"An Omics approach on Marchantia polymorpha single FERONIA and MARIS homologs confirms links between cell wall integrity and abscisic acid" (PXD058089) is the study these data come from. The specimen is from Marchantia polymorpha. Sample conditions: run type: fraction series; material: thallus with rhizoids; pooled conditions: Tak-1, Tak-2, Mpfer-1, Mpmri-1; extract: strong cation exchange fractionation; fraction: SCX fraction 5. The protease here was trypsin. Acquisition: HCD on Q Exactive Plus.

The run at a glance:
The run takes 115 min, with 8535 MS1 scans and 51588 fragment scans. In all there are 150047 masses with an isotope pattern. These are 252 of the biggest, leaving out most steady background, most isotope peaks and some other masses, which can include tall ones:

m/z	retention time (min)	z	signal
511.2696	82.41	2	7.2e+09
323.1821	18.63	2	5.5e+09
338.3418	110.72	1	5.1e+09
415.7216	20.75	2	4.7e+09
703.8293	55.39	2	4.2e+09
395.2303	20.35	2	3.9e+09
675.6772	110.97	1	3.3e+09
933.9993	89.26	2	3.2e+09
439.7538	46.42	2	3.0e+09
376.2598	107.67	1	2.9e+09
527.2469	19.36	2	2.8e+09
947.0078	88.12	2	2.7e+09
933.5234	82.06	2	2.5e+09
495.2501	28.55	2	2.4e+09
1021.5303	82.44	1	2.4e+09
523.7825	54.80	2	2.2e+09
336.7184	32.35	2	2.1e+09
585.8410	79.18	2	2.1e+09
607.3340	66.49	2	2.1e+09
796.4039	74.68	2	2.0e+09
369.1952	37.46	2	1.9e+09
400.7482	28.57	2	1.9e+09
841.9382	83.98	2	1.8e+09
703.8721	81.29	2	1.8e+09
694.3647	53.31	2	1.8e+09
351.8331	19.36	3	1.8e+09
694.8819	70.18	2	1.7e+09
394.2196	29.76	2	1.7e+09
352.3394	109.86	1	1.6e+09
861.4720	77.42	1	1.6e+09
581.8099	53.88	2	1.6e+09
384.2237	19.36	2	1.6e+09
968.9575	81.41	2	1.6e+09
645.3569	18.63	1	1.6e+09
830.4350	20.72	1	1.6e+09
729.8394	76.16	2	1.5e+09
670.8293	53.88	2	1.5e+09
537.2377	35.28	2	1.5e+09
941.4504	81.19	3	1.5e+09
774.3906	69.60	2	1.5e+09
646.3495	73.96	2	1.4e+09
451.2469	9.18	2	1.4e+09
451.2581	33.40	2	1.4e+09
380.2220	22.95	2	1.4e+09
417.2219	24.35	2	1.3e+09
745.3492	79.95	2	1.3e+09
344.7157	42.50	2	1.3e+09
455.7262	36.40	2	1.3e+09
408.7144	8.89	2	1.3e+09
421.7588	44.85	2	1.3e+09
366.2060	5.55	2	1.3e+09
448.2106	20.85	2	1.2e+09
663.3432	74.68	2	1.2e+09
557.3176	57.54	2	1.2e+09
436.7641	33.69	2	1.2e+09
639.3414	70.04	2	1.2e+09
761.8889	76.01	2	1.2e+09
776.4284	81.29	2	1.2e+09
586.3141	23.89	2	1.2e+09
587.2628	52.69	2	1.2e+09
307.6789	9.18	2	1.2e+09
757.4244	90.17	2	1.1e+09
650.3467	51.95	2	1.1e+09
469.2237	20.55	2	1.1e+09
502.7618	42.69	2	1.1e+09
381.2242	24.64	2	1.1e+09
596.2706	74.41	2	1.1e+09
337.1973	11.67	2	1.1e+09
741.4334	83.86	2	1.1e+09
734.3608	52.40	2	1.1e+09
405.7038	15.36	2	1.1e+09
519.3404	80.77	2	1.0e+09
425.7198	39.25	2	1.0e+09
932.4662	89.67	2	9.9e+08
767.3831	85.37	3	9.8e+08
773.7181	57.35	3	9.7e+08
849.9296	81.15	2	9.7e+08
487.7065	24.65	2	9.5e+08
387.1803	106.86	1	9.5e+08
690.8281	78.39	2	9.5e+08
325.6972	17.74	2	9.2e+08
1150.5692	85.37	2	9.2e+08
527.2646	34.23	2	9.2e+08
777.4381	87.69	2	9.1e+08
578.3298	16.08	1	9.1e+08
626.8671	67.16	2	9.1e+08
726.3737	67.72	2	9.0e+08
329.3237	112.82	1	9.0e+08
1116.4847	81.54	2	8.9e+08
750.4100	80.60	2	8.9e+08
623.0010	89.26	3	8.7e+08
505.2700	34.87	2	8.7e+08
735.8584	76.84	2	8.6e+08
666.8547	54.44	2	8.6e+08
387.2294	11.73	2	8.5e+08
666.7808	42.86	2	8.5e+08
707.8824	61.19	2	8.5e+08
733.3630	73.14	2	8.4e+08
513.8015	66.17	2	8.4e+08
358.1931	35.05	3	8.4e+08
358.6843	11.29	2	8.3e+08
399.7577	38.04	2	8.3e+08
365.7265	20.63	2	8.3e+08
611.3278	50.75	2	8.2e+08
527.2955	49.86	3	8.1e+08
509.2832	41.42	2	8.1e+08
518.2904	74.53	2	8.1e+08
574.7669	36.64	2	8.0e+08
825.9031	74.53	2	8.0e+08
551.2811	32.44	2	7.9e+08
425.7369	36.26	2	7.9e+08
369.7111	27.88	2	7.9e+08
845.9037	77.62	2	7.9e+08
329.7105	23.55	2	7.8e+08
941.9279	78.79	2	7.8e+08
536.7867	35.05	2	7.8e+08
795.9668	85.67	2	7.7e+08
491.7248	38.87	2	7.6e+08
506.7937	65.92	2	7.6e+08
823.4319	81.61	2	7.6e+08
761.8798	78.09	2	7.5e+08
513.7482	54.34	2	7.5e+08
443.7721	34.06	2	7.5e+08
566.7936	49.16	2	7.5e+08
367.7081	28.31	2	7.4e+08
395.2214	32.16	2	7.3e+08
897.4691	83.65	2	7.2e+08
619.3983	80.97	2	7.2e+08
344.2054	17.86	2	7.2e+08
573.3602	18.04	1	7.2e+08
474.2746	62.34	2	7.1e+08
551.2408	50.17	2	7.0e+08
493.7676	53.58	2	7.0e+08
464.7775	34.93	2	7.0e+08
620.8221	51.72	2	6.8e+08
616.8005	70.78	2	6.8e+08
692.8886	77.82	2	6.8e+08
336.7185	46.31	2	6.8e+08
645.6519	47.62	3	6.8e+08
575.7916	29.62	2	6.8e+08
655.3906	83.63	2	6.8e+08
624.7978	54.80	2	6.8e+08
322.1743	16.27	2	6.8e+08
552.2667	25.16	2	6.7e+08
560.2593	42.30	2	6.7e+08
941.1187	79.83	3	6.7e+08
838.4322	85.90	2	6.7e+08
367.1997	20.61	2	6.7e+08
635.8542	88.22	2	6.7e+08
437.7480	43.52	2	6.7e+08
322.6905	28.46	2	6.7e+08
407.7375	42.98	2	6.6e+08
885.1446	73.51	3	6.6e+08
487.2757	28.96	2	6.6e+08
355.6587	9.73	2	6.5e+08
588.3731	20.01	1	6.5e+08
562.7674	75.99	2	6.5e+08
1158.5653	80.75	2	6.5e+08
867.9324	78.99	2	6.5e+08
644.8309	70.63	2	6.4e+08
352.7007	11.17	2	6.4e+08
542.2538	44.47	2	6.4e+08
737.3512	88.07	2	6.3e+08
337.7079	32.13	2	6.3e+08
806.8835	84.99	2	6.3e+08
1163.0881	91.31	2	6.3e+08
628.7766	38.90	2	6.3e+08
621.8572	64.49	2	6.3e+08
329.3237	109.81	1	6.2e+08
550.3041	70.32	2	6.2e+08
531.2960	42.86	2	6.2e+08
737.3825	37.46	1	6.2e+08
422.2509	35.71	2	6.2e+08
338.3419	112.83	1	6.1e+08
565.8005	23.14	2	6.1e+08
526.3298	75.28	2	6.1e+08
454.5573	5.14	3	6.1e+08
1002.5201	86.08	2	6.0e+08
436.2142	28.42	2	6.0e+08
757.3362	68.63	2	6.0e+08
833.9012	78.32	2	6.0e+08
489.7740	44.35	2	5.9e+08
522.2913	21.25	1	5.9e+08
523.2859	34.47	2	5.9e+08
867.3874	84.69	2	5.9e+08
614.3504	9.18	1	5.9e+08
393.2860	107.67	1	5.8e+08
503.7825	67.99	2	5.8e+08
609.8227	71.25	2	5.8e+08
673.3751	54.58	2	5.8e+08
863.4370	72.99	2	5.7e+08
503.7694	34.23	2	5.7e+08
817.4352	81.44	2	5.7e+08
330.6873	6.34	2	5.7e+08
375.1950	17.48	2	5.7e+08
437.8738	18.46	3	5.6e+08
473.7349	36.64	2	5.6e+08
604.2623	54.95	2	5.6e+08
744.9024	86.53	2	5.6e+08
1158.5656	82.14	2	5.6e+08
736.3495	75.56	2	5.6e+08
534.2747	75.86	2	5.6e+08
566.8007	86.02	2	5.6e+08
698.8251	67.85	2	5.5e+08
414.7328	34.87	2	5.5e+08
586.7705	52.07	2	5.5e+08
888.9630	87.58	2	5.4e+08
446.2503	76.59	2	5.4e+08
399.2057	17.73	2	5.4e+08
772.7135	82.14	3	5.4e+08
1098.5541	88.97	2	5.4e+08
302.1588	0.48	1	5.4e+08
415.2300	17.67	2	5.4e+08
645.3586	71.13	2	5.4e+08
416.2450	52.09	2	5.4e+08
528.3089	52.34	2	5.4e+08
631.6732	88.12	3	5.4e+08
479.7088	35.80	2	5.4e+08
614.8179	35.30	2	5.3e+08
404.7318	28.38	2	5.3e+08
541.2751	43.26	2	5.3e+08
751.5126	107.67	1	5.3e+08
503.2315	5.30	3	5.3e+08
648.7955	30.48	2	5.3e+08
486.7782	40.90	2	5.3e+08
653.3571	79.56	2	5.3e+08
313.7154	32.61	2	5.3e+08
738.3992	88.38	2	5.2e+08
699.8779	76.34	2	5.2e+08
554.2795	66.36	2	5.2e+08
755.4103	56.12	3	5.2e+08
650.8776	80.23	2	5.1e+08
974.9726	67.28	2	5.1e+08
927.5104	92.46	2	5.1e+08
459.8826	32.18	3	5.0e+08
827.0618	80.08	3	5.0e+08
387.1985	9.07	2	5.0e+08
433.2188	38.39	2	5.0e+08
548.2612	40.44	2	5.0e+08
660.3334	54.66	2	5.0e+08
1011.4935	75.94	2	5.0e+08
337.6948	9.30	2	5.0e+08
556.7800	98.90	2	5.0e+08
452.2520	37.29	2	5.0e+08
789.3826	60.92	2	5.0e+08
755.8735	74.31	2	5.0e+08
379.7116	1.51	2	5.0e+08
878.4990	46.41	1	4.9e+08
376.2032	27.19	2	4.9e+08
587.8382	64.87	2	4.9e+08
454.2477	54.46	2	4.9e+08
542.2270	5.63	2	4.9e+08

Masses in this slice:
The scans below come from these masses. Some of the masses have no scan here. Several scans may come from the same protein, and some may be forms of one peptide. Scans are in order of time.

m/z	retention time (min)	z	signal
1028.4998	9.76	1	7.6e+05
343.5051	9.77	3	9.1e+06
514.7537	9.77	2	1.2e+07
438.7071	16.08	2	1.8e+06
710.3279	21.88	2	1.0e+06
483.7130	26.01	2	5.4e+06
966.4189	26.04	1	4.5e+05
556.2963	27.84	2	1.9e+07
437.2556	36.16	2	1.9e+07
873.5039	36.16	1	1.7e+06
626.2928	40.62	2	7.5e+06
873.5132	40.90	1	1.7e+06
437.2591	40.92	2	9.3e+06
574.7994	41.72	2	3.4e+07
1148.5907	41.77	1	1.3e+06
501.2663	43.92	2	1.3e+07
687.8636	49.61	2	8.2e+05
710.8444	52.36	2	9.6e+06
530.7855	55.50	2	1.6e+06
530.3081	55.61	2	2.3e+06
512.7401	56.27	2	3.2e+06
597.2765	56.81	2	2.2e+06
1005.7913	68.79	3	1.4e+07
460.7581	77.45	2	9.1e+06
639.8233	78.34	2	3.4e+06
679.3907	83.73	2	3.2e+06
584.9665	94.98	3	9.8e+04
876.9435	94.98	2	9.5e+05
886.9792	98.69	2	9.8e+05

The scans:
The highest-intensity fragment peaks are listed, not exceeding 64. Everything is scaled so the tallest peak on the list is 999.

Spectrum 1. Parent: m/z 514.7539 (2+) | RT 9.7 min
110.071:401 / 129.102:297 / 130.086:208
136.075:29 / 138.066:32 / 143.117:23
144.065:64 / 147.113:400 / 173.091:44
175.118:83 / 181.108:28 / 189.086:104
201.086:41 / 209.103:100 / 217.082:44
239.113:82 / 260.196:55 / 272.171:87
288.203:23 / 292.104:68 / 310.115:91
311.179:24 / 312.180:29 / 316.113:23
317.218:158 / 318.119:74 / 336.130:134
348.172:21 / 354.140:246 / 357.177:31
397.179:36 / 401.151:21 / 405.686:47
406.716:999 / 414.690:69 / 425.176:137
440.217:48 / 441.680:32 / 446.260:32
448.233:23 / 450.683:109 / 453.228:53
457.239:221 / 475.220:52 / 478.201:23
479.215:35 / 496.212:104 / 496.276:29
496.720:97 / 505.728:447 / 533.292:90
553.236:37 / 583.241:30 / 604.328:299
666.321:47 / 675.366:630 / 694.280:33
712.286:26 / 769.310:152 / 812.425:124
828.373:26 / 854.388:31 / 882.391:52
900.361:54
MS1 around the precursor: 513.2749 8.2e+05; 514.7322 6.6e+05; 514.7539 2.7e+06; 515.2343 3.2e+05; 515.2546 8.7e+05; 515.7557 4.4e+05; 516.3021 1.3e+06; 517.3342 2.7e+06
Peptide call: DTHAASEGLK [0.99]
Interpreted peaks:
- 110.071: Imm-H
- 129.102: y1-18
- 130.086: y1-17
- 147.113: y1
- 181.108: internal HA-28
- 189.086: a2
- 209.103: internal HA
- 217.082: b2
- 239.113: internal TH
- 260.196: y2
- 317.218: y3
- 336.130: b3-18
- 354.140: b3
- 397.179: a4
- 406.716: y8^2
- 425.176: b4
- 446.260: y4
- 448.233: y9-18^2
- 457.239: y9^2
- 478.201: b5-18
- 496.212: b5
- 533.292: y5
- 583.241: b6
- 604.328: y6
- 675.366: y7
- 694.280: b7-18
- 712.286: b7
- 769.310: b8
- 812.425: y8
- 882.391: b9

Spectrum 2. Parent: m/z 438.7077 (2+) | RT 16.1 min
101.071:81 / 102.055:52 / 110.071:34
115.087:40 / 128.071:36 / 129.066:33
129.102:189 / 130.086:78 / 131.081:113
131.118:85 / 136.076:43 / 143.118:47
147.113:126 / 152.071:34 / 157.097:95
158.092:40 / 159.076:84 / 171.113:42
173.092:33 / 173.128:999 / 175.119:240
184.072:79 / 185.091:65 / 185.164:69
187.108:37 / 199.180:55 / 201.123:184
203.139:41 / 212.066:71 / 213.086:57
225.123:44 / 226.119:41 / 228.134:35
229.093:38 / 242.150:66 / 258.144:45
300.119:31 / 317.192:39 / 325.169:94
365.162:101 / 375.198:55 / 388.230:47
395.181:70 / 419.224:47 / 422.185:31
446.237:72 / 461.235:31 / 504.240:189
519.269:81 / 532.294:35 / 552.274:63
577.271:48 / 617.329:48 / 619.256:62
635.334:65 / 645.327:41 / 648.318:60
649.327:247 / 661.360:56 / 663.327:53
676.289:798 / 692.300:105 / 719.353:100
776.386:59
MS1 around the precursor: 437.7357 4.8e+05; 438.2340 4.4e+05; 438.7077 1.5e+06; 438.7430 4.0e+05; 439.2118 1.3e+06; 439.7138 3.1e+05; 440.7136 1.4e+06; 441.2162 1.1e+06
Peptide call: SLGDEAER [0.98]
Interpreted peaks:
- 102.055: Imm-E
- 143.118: internal LG-28
- 158.092: y1-17
- 171.113: internal LG
- 173.128: a2
- 175.119: y1
- 201.123: b2
- 258.144: b3
- 375.198: y3
- 504.240: y4
- 676.289: y6

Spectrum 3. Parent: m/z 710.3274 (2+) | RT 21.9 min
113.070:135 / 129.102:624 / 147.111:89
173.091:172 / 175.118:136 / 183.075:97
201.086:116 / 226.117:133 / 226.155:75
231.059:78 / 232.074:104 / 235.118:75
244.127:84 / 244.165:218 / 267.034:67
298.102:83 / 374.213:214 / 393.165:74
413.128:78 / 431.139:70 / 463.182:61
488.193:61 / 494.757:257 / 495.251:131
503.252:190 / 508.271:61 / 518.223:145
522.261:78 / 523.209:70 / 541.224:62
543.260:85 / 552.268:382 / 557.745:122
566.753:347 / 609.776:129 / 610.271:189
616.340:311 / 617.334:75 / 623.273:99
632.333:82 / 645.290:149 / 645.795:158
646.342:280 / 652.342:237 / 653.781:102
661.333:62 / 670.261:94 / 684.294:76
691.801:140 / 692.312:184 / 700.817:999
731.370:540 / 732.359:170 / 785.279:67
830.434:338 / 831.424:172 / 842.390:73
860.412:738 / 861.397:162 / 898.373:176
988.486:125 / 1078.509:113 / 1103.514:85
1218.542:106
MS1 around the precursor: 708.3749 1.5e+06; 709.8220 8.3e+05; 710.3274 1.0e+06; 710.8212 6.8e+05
Peptide call: EADDKEDLEQAR as its M+1 isotope [0.99]
Interpreted peaks:
- 173.091: a2
- 175.118: y1
- 183.075: b2-18
- 201.086: b2
- 231.059: internal DD
- 244.127: internal DK
- 298.102: b3-18
- 374.213: y3
- 413.128: b4-18
- 431.139: b4
- 488.193: internal DDKE
- 494.757: y8^2
- 503.252: y4
- 523.209: b9^2
- 541.224: b5-18
- 543.260: y9-18^2
- 552.268: y9^2
- 609.776: y10^2
- 616.340: y5
- 645.290: y11^2
- 645.795: y11^2 isotope
- 670.261: b6-18
- 700.817: parent-18^2
- 731.370: y6
- 785.279: b7-18
- 842.390: y7-18
- 860.412: y7
- 898.373: b8-18
- 988.486: y8
- 1103.514: y9
- 1218.542: y10

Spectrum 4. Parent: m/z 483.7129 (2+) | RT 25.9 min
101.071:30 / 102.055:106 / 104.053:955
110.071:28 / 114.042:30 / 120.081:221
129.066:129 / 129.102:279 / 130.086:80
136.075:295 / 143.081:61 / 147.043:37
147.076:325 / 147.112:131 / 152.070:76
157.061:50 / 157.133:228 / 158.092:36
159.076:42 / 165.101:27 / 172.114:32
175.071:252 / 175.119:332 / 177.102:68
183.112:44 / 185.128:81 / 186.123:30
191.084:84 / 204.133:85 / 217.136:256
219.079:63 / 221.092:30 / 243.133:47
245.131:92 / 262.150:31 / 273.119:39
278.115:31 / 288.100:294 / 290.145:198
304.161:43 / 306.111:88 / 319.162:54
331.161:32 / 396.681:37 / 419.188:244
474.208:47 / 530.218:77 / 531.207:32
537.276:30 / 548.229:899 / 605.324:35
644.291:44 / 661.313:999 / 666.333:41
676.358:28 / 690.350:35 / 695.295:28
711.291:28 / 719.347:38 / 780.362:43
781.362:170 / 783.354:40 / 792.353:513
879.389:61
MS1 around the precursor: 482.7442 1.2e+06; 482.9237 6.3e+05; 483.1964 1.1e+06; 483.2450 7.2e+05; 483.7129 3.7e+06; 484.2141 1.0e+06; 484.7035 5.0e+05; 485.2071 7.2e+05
Peptide call: SSMLEEDR [0.99]
Interpreted peaks:
- 102.055: Imm-E
- 104.053: Imm-M
- 147.076: a2
- 157.061: b2-18
- 158.092: y1-17
- 175.071: b2
- 175.119: y1
- 191.084: internal SM-28
- 217.136: internal ML-28
- 219.079: internal SM
- 243.133: internal LE
- 245.131: internal ML
- 273.119: y2-17
- 278.115: a3
- 288.100: b3-18
- 290.145: y2
- 306.111: b3
- 331.161: y5^2
- 396.681: y6^2
- 530.218: y4-18
- 531.207: y4-17
- 644.291: y5-17
- 661.313: y5
- 792.353: y6
- 879.389: y7

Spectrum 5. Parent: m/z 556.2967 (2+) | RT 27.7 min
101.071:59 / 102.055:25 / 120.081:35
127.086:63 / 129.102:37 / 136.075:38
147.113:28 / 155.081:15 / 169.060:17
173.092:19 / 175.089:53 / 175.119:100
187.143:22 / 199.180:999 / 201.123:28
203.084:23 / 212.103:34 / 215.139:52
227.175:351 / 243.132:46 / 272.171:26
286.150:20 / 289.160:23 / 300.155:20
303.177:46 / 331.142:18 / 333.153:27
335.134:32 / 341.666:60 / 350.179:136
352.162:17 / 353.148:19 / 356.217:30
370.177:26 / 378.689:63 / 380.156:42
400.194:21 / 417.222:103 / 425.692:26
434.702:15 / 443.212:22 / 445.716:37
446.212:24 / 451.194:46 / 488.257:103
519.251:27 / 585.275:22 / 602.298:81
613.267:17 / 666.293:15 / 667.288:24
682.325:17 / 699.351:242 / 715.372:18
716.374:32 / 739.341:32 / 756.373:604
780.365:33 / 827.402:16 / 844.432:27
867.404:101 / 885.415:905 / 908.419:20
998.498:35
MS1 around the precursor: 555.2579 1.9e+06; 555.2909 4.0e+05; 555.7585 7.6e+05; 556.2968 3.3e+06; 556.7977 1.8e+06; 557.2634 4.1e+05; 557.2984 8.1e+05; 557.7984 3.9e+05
Peptide call: LIEGPNANQR [0.99]
Interpreted peaks:
- 101.071: Imm-Q
- 102.055: Imm-E
- 127.086: internal GP-28
- 155.081: internal GP
- 175.119: y1
- 199.180: a2
- 212.103: internal PN
- 215.139: internal IE-28
- 227.175: b2
- 243.132: internal IE
- 286.150: y2-17
- 300.155: internal IEG
- 303.177: y2
- 341.666: y6-17^2
- 350.179: y6^2
- 356.217: b3
- 370.177: y7-17^2
- 378.689: y7^2
- 400.194: y3-17
- 417.222: y3
- 434.702: y8-17^2
- 443.212: y8^2
- 488.257: y4
- 585.275: y5-17
- 602.298: y5
- 682.325: y6-17
- 699.351: y6
- 739.341: y7-17
- 756.373: y7
- 867.404: y8-18
- 885.415: y8
- 998.498: y9

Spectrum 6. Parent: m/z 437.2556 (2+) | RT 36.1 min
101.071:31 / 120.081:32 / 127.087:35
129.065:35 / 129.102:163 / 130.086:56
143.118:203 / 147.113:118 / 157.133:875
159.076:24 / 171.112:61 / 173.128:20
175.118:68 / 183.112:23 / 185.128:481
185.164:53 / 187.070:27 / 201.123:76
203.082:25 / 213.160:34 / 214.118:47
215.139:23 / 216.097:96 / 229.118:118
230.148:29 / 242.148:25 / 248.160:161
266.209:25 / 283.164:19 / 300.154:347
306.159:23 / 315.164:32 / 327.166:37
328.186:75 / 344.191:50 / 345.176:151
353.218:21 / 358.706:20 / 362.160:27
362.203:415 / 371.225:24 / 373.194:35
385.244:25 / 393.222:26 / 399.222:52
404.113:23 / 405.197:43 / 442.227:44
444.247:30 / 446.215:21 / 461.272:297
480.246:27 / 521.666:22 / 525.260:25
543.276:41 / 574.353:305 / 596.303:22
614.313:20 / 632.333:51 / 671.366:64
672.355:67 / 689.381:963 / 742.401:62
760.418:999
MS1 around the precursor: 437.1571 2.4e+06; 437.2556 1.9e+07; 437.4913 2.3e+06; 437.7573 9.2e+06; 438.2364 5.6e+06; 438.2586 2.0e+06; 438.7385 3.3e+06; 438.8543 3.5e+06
Peptide call: IADLVNTK [0.99]
Interpreted peaks:
- 129.102: y1-18
- 130.086: y1-17
- 147.113: y1
- 157.133: a2
- 159.076: internal AD-28
- 185.128: b2
- 185.164: internal LV-28
- 187.070: internal AD
- 201.123: internal DL-28
- 213.160: internal LV
- 214.118: internal VN
- 216.097: internal NT
- 229.118: internal DL
- 230.148: y2-18
- 248.160: y2
- 300.154: b3
- 315.164: internal VNT
- 328.186: internal DLV
- 344.191: y3-18
- 345.176: y3-17
- 362.203: y3
- 399.222: internal ADLV
- 442.227: internal DLVN
- 444.247: y4-17
- 461.272: y4
- 574.353: y5
- 671.366: y6-18
- 672.355: y6-17
- 689.381: y6
- 742.401: y7-18
- 760.418: y7

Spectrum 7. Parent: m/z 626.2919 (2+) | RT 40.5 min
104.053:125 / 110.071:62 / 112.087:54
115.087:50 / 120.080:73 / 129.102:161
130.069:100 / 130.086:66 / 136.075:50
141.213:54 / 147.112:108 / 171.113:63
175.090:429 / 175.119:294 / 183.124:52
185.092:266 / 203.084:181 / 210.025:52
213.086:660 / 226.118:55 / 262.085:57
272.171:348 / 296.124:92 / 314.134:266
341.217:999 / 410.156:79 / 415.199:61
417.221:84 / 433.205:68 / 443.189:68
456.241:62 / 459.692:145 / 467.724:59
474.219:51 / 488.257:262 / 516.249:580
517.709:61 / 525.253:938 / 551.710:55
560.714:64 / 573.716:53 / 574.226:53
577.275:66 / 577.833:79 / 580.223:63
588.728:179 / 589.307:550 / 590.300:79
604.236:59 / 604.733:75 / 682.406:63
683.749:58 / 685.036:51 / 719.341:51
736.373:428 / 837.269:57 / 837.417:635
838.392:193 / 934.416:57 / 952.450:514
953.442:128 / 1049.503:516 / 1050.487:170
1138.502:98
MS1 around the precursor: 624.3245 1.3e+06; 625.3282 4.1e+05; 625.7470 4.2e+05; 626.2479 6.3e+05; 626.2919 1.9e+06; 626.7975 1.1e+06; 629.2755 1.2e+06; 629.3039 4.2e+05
Peptide call: MAPDTFTAQNR [0.99]
Interpreted peaks:
- 104.053: Imm-M
- 112.087: Imm-R-17
- 120.080: Imm-F
- 175.090: a2
- 175.119: y1
- 185.092: internal PD-28
- 203.084: b2
- 213.086: internal PD
- 296.124: internal PDT-18
- 314.134: internal PDT
- 417.221: y3
- 467.724: y8-18^2
- 488.257: y4
- 516.249: y9-18^2
- 525.253: y9^2
- 589.307: y5
- 719.341: y6-17
- 736.373: y6
- 837.417: y7
- 952.450: y8
- 1049.503: y9

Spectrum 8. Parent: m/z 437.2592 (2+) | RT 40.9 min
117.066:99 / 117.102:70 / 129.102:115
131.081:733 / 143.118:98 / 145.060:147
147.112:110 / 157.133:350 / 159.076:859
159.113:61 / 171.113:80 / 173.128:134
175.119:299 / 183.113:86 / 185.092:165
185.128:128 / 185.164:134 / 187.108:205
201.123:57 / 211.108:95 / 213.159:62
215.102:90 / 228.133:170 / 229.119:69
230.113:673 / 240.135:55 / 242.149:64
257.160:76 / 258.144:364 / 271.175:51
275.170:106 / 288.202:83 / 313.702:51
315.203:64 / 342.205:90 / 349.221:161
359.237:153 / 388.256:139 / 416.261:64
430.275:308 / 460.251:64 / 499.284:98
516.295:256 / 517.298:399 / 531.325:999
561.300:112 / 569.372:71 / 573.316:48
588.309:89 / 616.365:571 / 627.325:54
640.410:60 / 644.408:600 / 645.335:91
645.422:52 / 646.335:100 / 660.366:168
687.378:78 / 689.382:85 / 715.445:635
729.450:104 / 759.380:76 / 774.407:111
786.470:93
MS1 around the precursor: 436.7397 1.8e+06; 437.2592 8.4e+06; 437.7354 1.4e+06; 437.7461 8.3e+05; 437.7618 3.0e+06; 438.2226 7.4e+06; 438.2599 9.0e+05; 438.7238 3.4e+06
Peptide call: SAALTAAIR [0.99]
Interpreted peaks:
- 131.081: a2
- 157.133: internal AL-28
- 159.076: b2
- 175.119: y1
- 185.128: internal AL
- 230.113: b3
- 257.160: y5-18^2
- 271.175: y2-17
- 288.202: y2
- 313.702: y6-18^2
- 349.221: y7-18^2
- 359.237: y3
- 430.275: y4
- 531.325: y5
- 644.408: y6
- 715.445: y7

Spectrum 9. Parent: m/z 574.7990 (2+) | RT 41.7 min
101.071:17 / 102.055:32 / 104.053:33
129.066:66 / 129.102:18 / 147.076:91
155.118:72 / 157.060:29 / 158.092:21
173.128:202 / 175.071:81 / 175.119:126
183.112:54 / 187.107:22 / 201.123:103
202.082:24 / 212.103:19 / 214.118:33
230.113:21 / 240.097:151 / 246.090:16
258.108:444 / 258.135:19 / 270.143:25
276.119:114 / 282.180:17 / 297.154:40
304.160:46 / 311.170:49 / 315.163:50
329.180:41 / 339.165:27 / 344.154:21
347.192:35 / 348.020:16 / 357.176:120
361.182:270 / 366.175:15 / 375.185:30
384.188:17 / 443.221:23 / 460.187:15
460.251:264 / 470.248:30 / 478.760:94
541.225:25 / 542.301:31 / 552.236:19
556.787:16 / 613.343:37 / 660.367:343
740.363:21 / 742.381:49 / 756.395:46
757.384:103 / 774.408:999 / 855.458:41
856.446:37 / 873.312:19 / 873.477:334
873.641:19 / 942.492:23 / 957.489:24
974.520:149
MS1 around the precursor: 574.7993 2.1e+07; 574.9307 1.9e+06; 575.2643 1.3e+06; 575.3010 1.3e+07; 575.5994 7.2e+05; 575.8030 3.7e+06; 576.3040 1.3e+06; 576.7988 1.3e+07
Peptide call: SSTVNSLVGER [0.99]
Interpreted peaks:
- 102.055: Imm-E
- 147.076: a2
- 157.060: b2-18
- 158.092: y1-17
- 173.128: internal TV-28
- 175.071: b2
- 175.119: y1
- 183.112: internal TV-18
- 201.123: internal TV
- 202.082: internal NS
- 214.118: internal VN
- 258.108: b3-18
- 276.119: b3
- 297.154: internal TVN-18
- 304.160: y2
- 315.163: internal TVN
- 344.154: y3-17
- 347.192: a4
- 357.176: b4-18
- 361.182: y3
- 375.185: b4
- 443.221: y4-17
- 460.251: y4
- 478.760: y9-18^2
- 660.367: y6
- 756.395: y7-18
- 757.384: y7-17
- 774.408: y7
- 856.446: y8-17
- 873.477: y8
- 957.489: y9-17
- 974.520: y9

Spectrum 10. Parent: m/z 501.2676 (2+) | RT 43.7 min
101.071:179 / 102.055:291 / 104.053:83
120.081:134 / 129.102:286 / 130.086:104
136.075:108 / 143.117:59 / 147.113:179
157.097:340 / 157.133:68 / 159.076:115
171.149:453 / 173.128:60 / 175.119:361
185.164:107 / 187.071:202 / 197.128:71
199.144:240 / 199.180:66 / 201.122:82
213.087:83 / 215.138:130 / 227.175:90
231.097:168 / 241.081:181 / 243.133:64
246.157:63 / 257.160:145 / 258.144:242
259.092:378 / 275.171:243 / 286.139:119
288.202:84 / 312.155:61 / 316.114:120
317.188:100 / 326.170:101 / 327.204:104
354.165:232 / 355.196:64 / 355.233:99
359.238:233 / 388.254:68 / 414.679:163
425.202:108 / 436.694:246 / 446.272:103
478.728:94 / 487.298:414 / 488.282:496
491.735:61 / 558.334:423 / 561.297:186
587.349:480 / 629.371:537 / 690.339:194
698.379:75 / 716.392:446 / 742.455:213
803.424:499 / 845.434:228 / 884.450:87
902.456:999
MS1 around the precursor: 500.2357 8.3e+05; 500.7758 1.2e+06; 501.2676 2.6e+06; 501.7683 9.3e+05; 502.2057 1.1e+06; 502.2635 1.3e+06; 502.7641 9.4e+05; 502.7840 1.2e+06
Peptide call: VGEEVEALR [0.99]
Interpreted peaks:
- 102.055: Imm-E
- 129.102: a2
- 157.097: b2
- 175.119: y1
- 258.144: a3
- 286.139: b3
- 288.202: y2
- 316.114: internal GEE
- 359.238: y3
- 488.282: y4
- 587.349: y5
- 698.379: y6-18
- 716.392: y6
- 845.434: y7
- 884.450: y8-18
- 902.456: y8

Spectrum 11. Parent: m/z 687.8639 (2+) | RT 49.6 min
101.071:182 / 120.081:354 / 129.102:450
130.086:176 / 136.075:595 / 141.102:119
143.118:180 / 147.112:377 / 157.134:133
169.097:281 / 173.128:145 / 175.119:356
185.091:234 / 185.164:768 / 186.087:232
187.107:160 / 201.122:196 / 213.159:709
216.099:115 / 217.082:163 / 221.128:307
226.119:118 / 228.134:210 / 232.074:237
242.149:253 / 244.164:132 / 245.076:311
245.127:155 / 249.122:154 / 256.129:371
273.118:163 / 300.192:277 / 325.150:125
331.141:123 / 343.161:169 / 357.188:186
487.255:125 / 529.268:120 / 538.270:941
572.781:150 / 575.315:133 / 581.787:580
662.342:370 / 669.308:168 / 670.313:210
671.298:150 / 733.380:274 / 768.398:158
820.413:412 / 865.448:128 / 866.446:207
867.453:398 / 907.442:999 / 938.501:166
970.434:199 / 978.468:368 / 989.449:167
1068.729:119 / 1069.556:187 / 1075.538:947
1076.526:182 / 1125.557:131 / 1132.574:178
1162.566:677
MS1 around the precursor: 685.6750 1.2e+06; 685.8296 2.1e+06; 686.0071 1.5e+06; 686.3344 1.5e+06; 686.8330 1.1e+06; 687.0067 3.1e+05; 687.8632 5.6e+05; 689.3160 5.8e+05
Peptide call: IVSPASSASASLER [0.99]
Interpreted peaks:
- 141.102: internal PA-28
- 169.097: internal PA
- 173.128: internal SL-28
- 175.119: y1
- 185.091: internal SP
- 185.164: a2
- 187.107: internal VS
- 201.122: internal SL
- 213.159: b2
- 256.129: internal SPA
- 300.192: b3
- 343.161: internal SPAS
- 487.255: y4-17
- 529.268: y11-18^2
- 538.270: y11^2
- 572.781: y12-18^2
- 575.315: y5
- 581.787: y12^2
- 662.342: y6
- 733.380: y7
- 820.413: y8
- 907.442: y9
- 978.468: y10
- 1075.538: y11
- 1162.566: y12

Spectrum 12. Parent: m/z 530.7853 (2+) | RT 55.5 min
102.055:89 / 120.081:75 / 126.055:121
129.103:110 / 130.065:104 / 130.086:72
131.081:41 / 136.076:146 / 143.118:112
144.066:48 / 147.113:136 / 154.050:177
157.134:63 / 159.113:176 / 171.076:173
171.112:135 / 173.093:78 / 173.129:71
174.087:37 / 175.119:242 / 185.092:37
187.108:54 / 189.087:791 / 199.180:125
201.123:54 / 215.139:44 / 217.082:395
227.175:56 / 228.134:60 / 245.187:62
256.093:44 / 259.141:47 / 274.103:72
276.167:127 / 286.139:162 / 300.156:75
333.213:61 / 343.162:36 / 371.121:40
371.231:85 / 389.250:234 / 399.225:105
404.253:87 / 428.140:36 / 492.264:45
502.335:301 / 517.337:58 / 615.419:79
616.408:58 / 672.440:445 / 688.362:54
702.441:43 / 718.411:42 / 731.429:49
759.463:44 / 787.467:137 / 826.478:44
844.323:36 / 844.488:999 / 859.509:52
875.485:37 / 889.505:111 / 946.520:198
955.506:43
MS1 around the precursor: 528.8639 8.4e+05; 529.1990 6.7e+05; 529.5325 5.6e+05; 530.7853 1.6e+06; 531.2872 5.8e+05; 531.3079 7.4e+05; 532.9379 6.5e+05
Peptide call: SEGDGLLLTR [0.99]
Interpreted peaks:
- 102.055: Imm-E
- 175.119: y1
- 189.087: a2
- 199.180: internal LL-28
- 215.139: internal LT
- 217.082: b2
- 227.175: internal LL
- 256.093: b3-18
- 259.141: y2-17
- 274.103: b3
- 276.167: y2
- 286.139: internal DGL
- 343.162: internal GDGL
- 371.121: b4-18
- 389.250: y3
- 399.225: internal DGLL
- 428.140: b5-18
- 502.335: y4
- 615.419: y5
- 672.440: y6
- 787.467: y7
- 826.478: y8-18
- 844.488: y8
Likely interfering peptide: LGGTDVIASVK, 2+, precursor 530.31. Ions: y1 147.113, b2 171.112, b3 228.134, y3 333.213, y4 404.253, y5 517.337, y7 731.429, y10 946.520

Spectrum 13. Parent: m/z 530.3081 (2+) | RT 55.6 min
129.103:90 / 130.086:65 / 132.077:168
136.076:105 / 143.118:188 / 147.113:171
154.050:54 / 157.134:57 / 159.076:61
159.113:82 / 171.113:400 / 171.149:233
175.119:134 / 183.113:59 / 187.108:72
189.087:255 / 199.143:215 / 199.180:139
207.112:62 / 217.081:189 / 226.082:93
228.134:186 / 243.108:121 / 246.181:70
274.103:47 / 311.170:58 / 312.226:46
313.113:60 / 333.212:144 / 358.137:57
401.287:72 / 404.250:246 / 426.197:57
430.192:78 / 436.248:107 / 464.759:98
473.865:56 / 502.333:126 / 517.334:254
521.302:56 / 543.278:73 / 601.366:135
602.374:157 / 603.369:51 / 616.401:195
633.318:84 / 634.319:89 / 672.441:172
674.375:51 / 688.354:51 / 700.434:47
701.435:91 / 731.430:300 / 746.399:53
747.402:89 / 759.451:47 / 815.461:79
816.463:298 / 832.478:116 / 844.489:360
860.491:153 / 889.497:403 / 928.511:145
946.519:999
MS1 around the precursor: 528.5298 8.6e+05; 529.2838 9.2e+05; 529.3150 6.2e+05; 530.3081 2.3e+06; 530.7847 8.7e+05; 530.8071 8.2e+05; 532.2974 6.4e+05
Peptide call: LGGTDVIASVK [0.99]
Interpreted peaks:
- 129.103: y1-18
- 130.086: y1-17
- 143.118: a2
- 147.113: y1
- 159.076: internal GT
- 159.113: internal SV-28
- 171.113: b2
- 187.108: internal SV
- 228.134: b3
- 246.181: y2
- 311.170: b4-18
- 333.212: y3
- 404.250: y4
- 426.197: b5-18
- 436.248: y9-18^2
- 464.759: y10-18^2
- 517.334: y5
- 521.302: parent-18^2
- 543.278: b6
- 616.401: y6
- 731.430: y7
- 832.478: y8
- 889.497: y9
- 928.511: y10-18
- 946.519: y10
Likely interfering peptide: SEGDGLLLTR, 2+, precursor 530.79. Ions: y1 175.119, b2 217.081, b3 274.103, y4 502.333, y6 672.441, y8 844.489

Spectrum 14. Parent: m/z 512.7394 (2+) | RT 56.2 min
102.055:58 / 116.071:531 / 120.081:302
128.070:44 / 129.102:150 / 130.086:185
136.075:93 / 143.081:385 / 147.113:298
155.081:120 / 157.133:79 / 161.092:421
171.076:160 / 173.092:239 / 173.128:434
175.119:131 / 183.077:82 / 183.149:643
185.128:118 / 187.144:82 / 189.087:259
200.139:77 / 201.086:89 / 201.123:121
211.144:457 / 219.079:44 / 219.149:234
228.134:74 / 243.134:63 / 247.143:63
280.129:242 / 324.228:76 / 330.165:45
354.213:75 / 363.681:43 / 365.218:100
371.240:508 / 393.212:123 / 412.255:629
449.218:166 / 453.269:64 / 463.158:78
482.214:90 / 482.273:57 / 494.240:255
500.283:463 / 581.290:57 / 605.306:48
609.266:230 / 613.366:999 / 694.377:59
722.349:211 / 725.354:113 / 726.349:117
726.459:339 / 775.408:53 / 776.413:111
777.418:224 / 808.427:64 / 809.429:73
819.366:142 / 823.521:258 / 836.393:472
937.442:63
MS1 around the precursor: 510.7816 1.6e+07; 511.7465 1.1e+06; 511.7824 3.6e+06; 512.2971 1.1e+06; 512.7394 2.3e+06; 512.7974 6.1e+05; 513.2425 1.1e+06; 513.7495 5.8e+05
Peptide call: none found

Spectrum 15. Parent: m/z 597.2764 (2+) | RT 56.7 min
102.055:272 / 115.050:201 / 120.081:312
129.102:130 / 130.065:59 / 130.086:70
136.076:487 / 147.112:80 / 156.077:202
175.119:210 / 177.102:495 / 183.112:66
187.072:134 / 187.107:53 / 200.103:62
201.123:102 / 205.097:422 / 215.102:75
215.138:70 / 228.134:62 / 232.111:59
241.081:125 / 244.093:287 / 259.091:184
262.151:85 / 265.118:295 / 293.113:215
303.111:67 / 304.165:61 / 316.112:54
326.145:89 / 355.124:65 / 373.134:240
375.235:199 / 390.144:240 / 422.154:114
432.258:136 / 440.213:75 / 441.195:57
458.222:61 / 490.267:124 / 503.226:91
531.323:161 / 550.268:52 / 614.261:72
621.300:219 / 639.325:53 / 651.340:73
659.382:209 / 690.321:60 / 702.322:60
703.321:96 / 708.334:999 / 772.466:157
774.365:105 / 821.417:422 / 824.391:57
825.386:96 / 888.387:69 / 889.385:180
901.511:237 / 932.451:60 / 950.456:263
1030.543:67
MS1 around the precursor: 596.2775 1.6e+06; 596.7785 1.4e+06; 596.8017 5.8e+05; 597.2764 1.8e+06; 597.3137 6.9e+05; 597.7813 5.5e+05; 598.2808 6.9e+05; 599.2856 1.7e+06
Peptide call: GGEELSMDLSR [0.99]
Interpreted peaks:
- 102.055: Imm-E
- 115.050: b2
- 175.119: y1
- 244.093: b3
- 262.151: y2
- 316.112: internal GEE
- 355.124: b4-18
- 373.134: b4
- 375.235: y3
- 621.300: y5
- 690.321: y6-18
- 708.334: y6
- 821.417: y7
- 932.451: y8-18
- 950.456: y8
Likely interfering peptide: YEELQVTVGR, 2+, precursor 597.31. Ions: b2 293.113, b3 422.154, y4 432.258, y5 531.323, y6 659.382, y7 772.466, y8 901.511

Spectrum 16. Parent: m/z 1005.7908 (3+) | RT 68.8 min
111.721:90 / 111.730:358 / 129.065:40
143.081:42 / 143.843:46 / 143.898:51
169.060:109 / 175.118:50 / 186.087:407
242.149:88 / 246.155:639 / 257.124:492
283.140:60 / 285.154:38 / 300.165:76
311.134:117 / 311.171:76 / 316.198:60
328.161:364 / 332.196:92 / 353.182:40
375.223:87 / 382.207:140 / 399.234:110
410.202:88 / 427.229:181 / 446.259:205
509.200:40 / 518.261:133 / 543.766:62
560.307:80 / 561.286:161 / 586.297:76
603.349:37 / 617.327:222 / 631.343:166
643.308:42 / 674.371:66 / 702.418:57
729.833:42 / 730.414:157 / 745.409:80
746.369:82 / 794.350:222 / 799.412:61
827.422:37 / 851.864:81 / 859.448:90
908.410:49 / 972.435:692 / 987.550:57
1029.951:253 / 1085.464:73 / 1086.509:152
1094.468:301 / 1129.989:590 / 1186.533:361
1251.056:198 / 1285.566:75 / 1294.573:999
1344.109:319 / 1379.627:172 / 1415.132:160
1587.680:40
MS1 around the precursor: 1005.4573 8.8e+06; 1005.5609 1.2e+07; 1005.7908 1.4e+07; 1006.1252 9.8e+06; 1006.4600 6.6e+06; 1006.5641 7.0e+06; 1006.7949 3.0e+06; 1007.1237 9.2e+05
Peptide call: GQAAVSELAEDGALDEEQDTGEGRPQDAR as its M+1 isotope [0.99]
Interpreted peaks:
- 129.065: internal GA
- 143.081: internal AA
- 169.060: b2-17
- 175.118: y1
- 186.087: b2
- 242.149: internal AAV
- 246.155: y2
- 257.124: b3
- 300.165: a4
- 311.134: b4-17
- 328.161: b4
- 399.234: a5
- 410.202: b5-17
- 427.229: b5
- 543.766: y10^2
- 586.297: y5
- 643.308: b7
- 729.833: y13^2
- 794.350: y14^2
- 799.412: y7
- 827.422: b9
- 851.864: y15^2
- 908.410: y16^2
- 972.435: y18^2
- 1029.951: y19^2
- 1085.464: y20-18^2
- 1086.509: y10
- 1094.468: y20^2
- 1129.989: y21^2
- 1186.533: y22^2
- 1251.056: y23^2
- 1285.566: y24-18^2
- 1294.573: y24^2
- 1344.109: y25^2
- 1379.627: y26^2
- 1415.132: y27^2
- 1587.680: y14

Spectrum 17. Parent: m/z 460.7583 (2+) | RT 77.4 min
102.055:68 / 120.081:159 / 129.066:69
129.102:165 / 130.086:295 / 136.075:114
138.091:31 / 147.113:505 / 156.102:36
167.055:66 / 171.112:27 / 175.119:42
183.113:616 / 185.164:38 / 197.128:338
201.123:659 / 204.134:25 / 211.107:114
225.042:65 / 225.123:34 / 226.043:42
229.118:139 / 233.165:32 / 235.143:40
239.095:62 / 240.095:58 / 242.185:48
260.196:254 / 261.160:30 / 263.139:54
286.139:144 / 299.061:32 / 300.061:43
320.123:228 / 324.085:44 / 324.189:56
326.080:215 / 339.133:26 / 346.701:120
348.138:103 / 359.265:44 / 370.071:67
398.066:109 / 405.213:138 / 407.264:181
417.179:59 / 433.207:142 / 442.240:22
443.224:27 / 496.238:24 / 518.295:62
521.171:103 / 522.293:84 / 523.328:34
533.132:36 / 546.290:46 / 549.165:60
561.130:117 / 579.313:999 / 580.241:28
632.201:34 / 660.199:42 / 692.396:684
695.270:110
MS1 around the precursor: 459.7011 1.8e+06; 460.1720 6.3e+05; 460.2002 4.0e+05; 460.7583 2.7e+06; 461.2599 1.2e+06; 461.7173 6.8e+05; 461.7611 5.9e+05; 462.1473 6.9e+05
Peptide call: EVLGDFLK [0.99]
Interpreted peaks:
- 102.055: a1
- 120.081: Imm-F
- 129.102: y1-18
- 130.086: y1-17
- 147.113: y1
- 171.112: internal LG
- 201.123: a2
- 211.107: b2-18
- 229.118: b2
- 233.165: internal FL-28
- 242.185: y2-18
- 260.196: y2
- 261.160: internal FL
- 286.139: internal LGD
- 320.123: internal GDF
- 324.189: b3-18
- 346.701: y6^2
- 407.264: y3
- 433.207: internal LGDF
- 496.238: b5-18
- 522.293: y4
- 579.313: y5
- 692.396: y6

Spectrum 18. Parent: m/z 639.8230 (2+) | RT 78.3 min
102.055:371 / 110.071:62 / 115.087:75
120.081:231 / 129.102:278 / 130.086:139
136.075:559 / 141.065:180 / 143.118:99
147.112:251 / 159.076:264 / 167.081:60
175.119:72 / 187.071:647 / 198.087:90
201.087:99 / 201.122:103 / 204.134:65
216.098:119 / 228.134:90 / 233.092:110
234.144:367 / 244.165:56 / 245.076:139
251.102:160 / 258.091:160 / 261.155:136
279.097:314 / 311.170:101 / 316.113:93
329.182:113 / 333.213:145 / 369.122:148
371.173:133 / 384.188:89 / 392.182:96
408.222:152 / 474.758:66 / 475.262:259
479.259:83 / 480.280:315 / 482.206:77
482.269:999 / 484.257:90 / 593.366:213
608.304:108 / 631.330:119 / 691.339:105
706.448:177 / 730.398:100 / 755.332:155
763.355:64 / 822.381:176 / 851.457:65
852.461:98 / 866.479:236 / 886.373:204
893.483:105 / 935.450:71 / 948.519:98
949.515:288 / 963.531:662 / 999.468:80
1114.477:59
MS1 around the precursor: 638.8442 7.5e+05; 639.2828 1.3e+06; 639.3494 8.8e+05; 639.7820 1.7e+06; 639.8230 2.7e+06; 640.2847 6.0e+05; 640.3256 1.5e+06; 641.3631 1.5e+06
Peptide call: ADEPC[Carbamidomethyl]LLFVSK [0.99]
Interpreted peaks:
- 102.055: Imm-E
- 120.081: Imm-F
- 129.102: y1-18
- 130.086: y1-17
- 147.112: y1
- 159.076: a2
- 187.071: b2
- 234.144: y2
- 245.076: internal DE
- 258.091: internal PC[Carbamidomethyl]
- 316.113: b3
- 333.213: y3
- 371.173: internal PC[Carbamidomethyl]L
- 480.280: y4
- 482.269: y8^2
- 484.257: internal PC[Carbamidomethyl]LL
- 593.366: y5
- 631.330: internal PC[Carbamidomethyl]LLF
- 706.448: y6
- 730.398: internal PC[Carbamidomethyl]LLFV
- 866.479: y7
- 963.531: y8
Likely interfering peptide: YDIMM[Oxidation]EAFGGK, 2+, precursor 639.28. Ions: y2 204.134, y3 261.155, b2 279.097, b3 392.182, y4 408.222, y5 479.259, y6 608.304, y8 886.373, y9 999.468

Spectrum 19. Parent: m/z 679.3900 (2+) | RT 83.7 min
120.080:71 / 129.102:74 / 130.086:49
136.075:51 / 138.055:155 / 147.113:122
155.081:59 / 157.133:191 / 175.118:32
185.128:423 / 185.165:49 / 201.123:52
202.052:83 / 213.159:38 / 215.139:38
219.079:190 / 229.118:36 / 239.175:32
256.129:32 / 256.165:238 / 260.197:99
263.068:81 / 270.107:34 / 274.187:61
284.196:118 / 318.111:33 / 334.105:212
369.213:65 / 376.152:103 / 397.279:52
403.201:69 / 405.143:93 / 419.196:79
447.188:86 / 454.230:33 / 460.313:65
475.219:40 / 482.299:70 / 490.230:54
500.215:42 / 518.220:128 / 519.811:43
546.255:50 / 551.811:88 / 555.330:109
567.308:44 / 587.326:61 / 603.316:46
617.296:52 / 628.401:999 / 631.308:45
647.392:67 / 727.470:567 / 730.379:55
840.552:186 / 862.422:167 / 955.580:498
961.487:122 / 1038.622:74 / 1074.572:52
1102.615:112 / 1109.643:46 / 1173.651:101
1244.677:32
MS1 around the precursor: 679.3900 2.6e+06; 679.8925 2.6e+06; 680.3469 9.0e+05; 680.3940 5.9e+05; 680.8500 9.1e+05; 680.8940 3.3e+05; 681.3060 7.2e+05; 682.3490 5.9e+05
Peptide call: LAAM[Oxidation]DIVPASLLK [0.99]
Interpreted peaks:
- 129.102: y1-18
- 130.086: y1-17
- 147.113: y1
- 157.133: a2
- 185.128: b2
- 185.165: internal IV-28
- 201.123: internal SL
- 213.159: internal IV
- 219.079: internal AM[Oxidation]
- 229.118: internal DI
- 256.129: internal PAS
- 256.165: b3
- 260.197: y2
- 263.068: internal M[Oxidation]D
- 334.105: internal AM[Oxidation]D
- 369.213: internal PASL
- 376.152: internal M[Oxidation]DI
- 403.201: b4
- 405.143: internal AAM[Oxidation]D
- 447.188: internal AM[Oxidation]DI
- 454.230: b5-64
- 460.313: y4
- 475.219: internal M[Oxidation]DIV
- 482.299: internal PASLL
- 500.215: b5-18
- 519.811: y10-64^2
- 551.811: y10^2
- 555.330: y11-64^2
- 587.326: y11^2
- 603.316: a6
- 628.401: y6
- 631.308: b6
- 647.392: parent-64^2
- 727.470: y7
- 730.379: b7
- 840.552: y8
- 955.580: y9
- 1038.622: y10-64
- 1102.615: y10
- 1173.651: y11
- 1244.677: y12

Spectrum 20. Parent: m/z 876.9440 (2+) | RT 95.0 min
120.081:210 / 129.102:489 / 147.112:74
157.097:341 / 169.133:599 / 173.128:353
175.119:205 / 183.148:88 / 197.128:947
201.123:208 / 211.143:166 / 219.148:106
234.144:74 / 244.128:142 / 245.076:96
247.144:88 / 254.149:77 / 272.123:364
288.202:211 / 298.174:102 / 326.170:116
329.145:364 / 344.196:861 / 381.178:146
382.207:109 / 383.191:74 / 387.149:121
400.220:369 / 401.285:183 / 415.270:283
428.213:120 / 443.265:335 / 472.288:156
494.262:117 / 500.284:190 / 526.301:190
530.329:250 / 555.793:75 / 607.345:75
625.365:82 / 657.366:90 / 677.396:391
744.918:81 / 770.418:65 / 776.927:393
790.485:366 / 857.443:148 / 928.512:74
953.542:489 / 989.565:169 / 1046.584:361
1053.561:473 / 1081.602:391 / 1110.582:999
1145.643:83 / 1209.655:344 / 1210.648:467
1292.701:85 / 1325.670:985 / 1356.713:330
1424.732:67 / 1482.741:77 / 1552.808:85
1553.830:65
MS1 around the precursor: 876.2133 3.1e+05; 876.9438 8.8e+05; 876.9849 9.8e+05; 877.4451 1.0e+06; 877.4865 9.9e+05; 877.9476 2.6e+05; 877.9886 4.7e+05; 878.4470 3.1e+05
Peptide call: GVDGVDEQYLFEILR [0.99]
Interpreted peaks:
- 120.081: Imm-F
- 129.102: a2
- 157.097: b2
- 175.119: y1
- 244.128: a3
- 272.123: b3
- 288.202: y2
- 329.145: b4
- 387.149: internal DGVD
- 400.220: a5
- 401.285: y3
- 428.213: b5
- 530.329: y4
- 677.396: y5
- 790.485: y6
- 953.542: y7
- 1081.602: y8
- 1210.648: y9
- 1325.670: y10
- 1424.732: y11
Likely interfering peptide: TVPVFVGPVSYLIM[Oxidation]SK, 2+, precursor 876.99. Ions: y1 147.112, b2 201.123, y2 234.144, b3 298.174, y3 381.178, y4 494.262, y5 607.345, y7 857.443, y9 1053.561, y10 1110.582, y11 1209.655, y12 1356.713

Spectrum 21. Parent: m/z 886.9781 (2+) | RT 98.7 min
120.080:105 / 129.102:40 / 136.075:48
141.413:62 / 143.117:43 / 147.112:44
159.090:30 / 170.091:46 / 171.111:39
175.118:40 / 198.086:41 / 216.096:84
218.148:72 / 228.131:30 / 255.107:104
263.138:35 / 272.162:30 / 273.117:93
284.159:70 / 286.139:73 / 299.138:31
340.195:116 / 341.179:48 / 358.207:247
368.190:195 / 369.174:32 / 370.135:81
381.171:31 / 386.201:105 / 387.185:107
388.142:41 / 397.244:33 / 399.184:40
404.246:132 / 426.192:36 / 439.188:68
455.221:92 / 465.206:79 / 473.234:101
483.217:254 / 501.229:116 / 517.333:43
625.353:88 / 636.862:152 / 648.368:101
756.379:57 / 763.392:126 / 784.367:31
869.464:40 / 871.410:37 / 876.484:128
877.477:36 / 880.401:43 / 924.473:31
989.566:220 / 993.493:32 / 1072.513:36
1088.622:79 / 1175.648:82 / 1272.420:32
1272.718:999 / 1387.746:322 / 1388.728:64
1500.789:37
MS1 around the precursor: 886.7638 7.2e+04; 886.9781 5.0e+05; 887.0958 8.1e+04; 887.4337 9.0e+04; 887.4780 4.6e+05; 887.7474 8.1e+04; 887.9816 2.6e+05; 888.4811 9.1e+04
Peptide call: GGTGLDPSVLLDMISVAK [0.99]
Interpreted peaks:
- 129.102: y1-18
- 143.117: internal GL-28
- 147.112: y1
- 171.111: internal GL
- 198.086: b3-18
- 216.096: b3
- 218.148: y2
- 255.107: b4-18
- 273.117: b4
- 284.159: internal PSV
- 286.139: internal GLD
- 358.207: a5
- 368.190: b5-18
- 386.201: b5
- 387.185: internal TGLD
- 397.244: internal PSVL
- 399.184: internal DPSV
- 404.246: y4
- 473.234: a6
- 483.217: b6-18
- 501.229: b6
- 517.333: y5
- 625.353: internal PSVLLD
- 636.862: y12^2
- 648.368: y6
- 756.379: a9
- 763.392: y7
- 784.367: b9
- 876.484: y8
- 989.566: y9
- 1088.622: y10
- 1175.648: y11
- 1272.718: y12
- 1387.746: y13

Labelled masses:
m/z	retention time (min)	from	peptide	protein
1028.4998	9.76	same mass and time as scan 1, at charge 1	DTHAASEGLK	DNA gyrase subunit A, chloroplastic/mitochondrial (A0A176WHT3)
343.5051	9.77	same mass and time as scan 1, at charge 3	DTHAASEGLK	DNA gyrase subunit A, chloroplastic/mitochondrial (A0A176WHT3)
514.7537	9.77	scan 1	DTHAASEGLK	DNA gyrase subunit A, chloroplastic/mitochondrial (A0A176WHT3)
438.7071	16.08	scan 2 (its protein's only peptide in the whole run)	SLGDEAER	Fe2OG dioxygenase domain-containing protein (A0A176VE63) (rests on one peptide)
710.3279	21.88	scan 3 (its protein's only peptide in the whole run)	EADDKEDLEQAR as its M+1 isotope	CYTH domain-containing protein (A0A176WD54) (rests on one peptide)
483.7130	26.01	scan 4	SSMLEEDR	AIG1-type G domain-containing protein (A0A176WN24)
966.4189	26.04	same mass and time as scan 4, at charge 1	SSMLEEDR	AIG1-type G domain-containing protein (A0A176WN24)
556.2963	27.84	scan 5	LIEGPNANQR	AIG1-type G domain-containing protein (A0A176WN24)
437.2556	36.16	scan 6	IADLVNTK	DNA gyrase subunit A, chloroplastic/mitochondrial (A0A176WHT3)
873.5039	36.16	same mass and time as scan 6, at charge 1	IADLVNTK	DNA gyrase subunit A, chloroplastic/mitochondrial (A0A176WHT3)
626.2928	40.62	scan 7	MAPDTFTAQNR	DNA gyrase subunit A, chloroplastic/mitochondrial (A0A176WHT3)
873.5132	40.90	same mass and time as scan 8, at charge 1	SAALTAAIR	AIG1-type G domain-containing protein (A0A176WN24)
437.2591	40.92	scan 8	SAALTAAIR	AIG1-type G domain-containing protein (A0A176WN24)
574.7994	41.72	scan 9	SSTVNSLVGER	AIG1-type G domain-containing protein (A0A176WN24)
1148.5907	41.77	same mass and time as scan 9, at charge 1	SSTVNSLVGER	AIG1-type G domain-containing protein (A0A176WN24)
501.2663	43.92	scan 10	VGEEVEALR	Ribosomal RNA-processing protein 42 (A0A176VSV4)
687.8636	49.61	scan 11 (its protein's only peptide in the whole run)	IVSPASSASASLER	Remorin C-terminal domain-containing protein (A0A176WLS9) (rests on one peptide)
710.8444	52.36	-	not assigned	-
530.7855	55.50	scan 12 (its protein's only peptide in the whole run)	SEGDGLLLTR	F420-0:Gamma-glutamyl ligase (A0A2R6XGL6) (rests on one peptide)
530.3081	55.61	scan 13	LGGTDVIASVK	Ribosomal RNA-processing protein 42 (A0A176VSV4)
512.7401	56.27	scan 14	not assigned	-
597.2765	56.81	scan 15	GGEELSMDLSR	Ribosomal RNA-processing protein 42 (A0A176VSV4)
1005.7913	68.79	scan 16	GQAAVSELAEDGALDEEQDTGEGRPQDAR as its M+1 isotope	DNA gyrase subunit A, chloroplastic/mitochondrial (A0A176WHT3)
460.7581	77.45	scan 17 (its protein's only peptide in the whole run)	EVLGDFLK	CYTH domain-containing protein (A0A176WD54) (rests on one peptide)
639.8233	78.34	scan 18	ADEPC[Carbamidomethyl]LLFVSK	DNA gyrase subunit A, chloroplastic/mitochondrial (A0A176WHT3)
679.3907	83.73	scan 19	LAAM[Oxidation]DIVPASLLK	DNA gyrase subunit A, chloroplastic/mitochondrial (A0A176WHT3)
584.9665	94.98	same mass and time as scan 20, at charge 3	GVDGVDEQYLFEILR	Ribosomal RNA-processing protein 42 (A0A176VSV4)
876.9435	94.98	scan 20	GVDGVDEQYLFEILR	Ribosomal RNA-processing protein 42 (A0A176VSV4)
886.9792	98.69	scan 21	GGTGLDPSVLLDMISVAK	Ribosomal RNA-processing protein 42 (A0A176VSV4)

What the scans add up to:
- Scans 1, 6, 7, 16, 18 and 19: 6 peptides of DNA gyrase subunit A, chloroplastic/mitochondrial (AXG93_3218s1270, A0A176WHT3). These scans cover residues 115-143, 415-422, 540-549, 657-667, 839-851 and 861-871 of its 990 residues.
- Scans 3 and 17: 2 peptides of CYTH domain-containing protein (AXG93_2615s1090, A0A176WD54). These scans cover residues 13-24 and 219-226 of its 249 residues.
- Scans 4, 5, 8 and 9: 4 peptides of AIG1-type G domain-containing protein (AXG93_3559s1010, A0A176WN24). These scans cover residues 155-165, 284-292, 356-365 and 413-420 of its 456 residues.
- Scans 10, 13, 15, 20 and 21: 5 peptides of Ribosomal RNA-processing protein 42 (AXG93_961s1290, A0A176VSV4). These scans cover residues 54-64, 98-108, 249-266 and 494-517 of its 559 residues.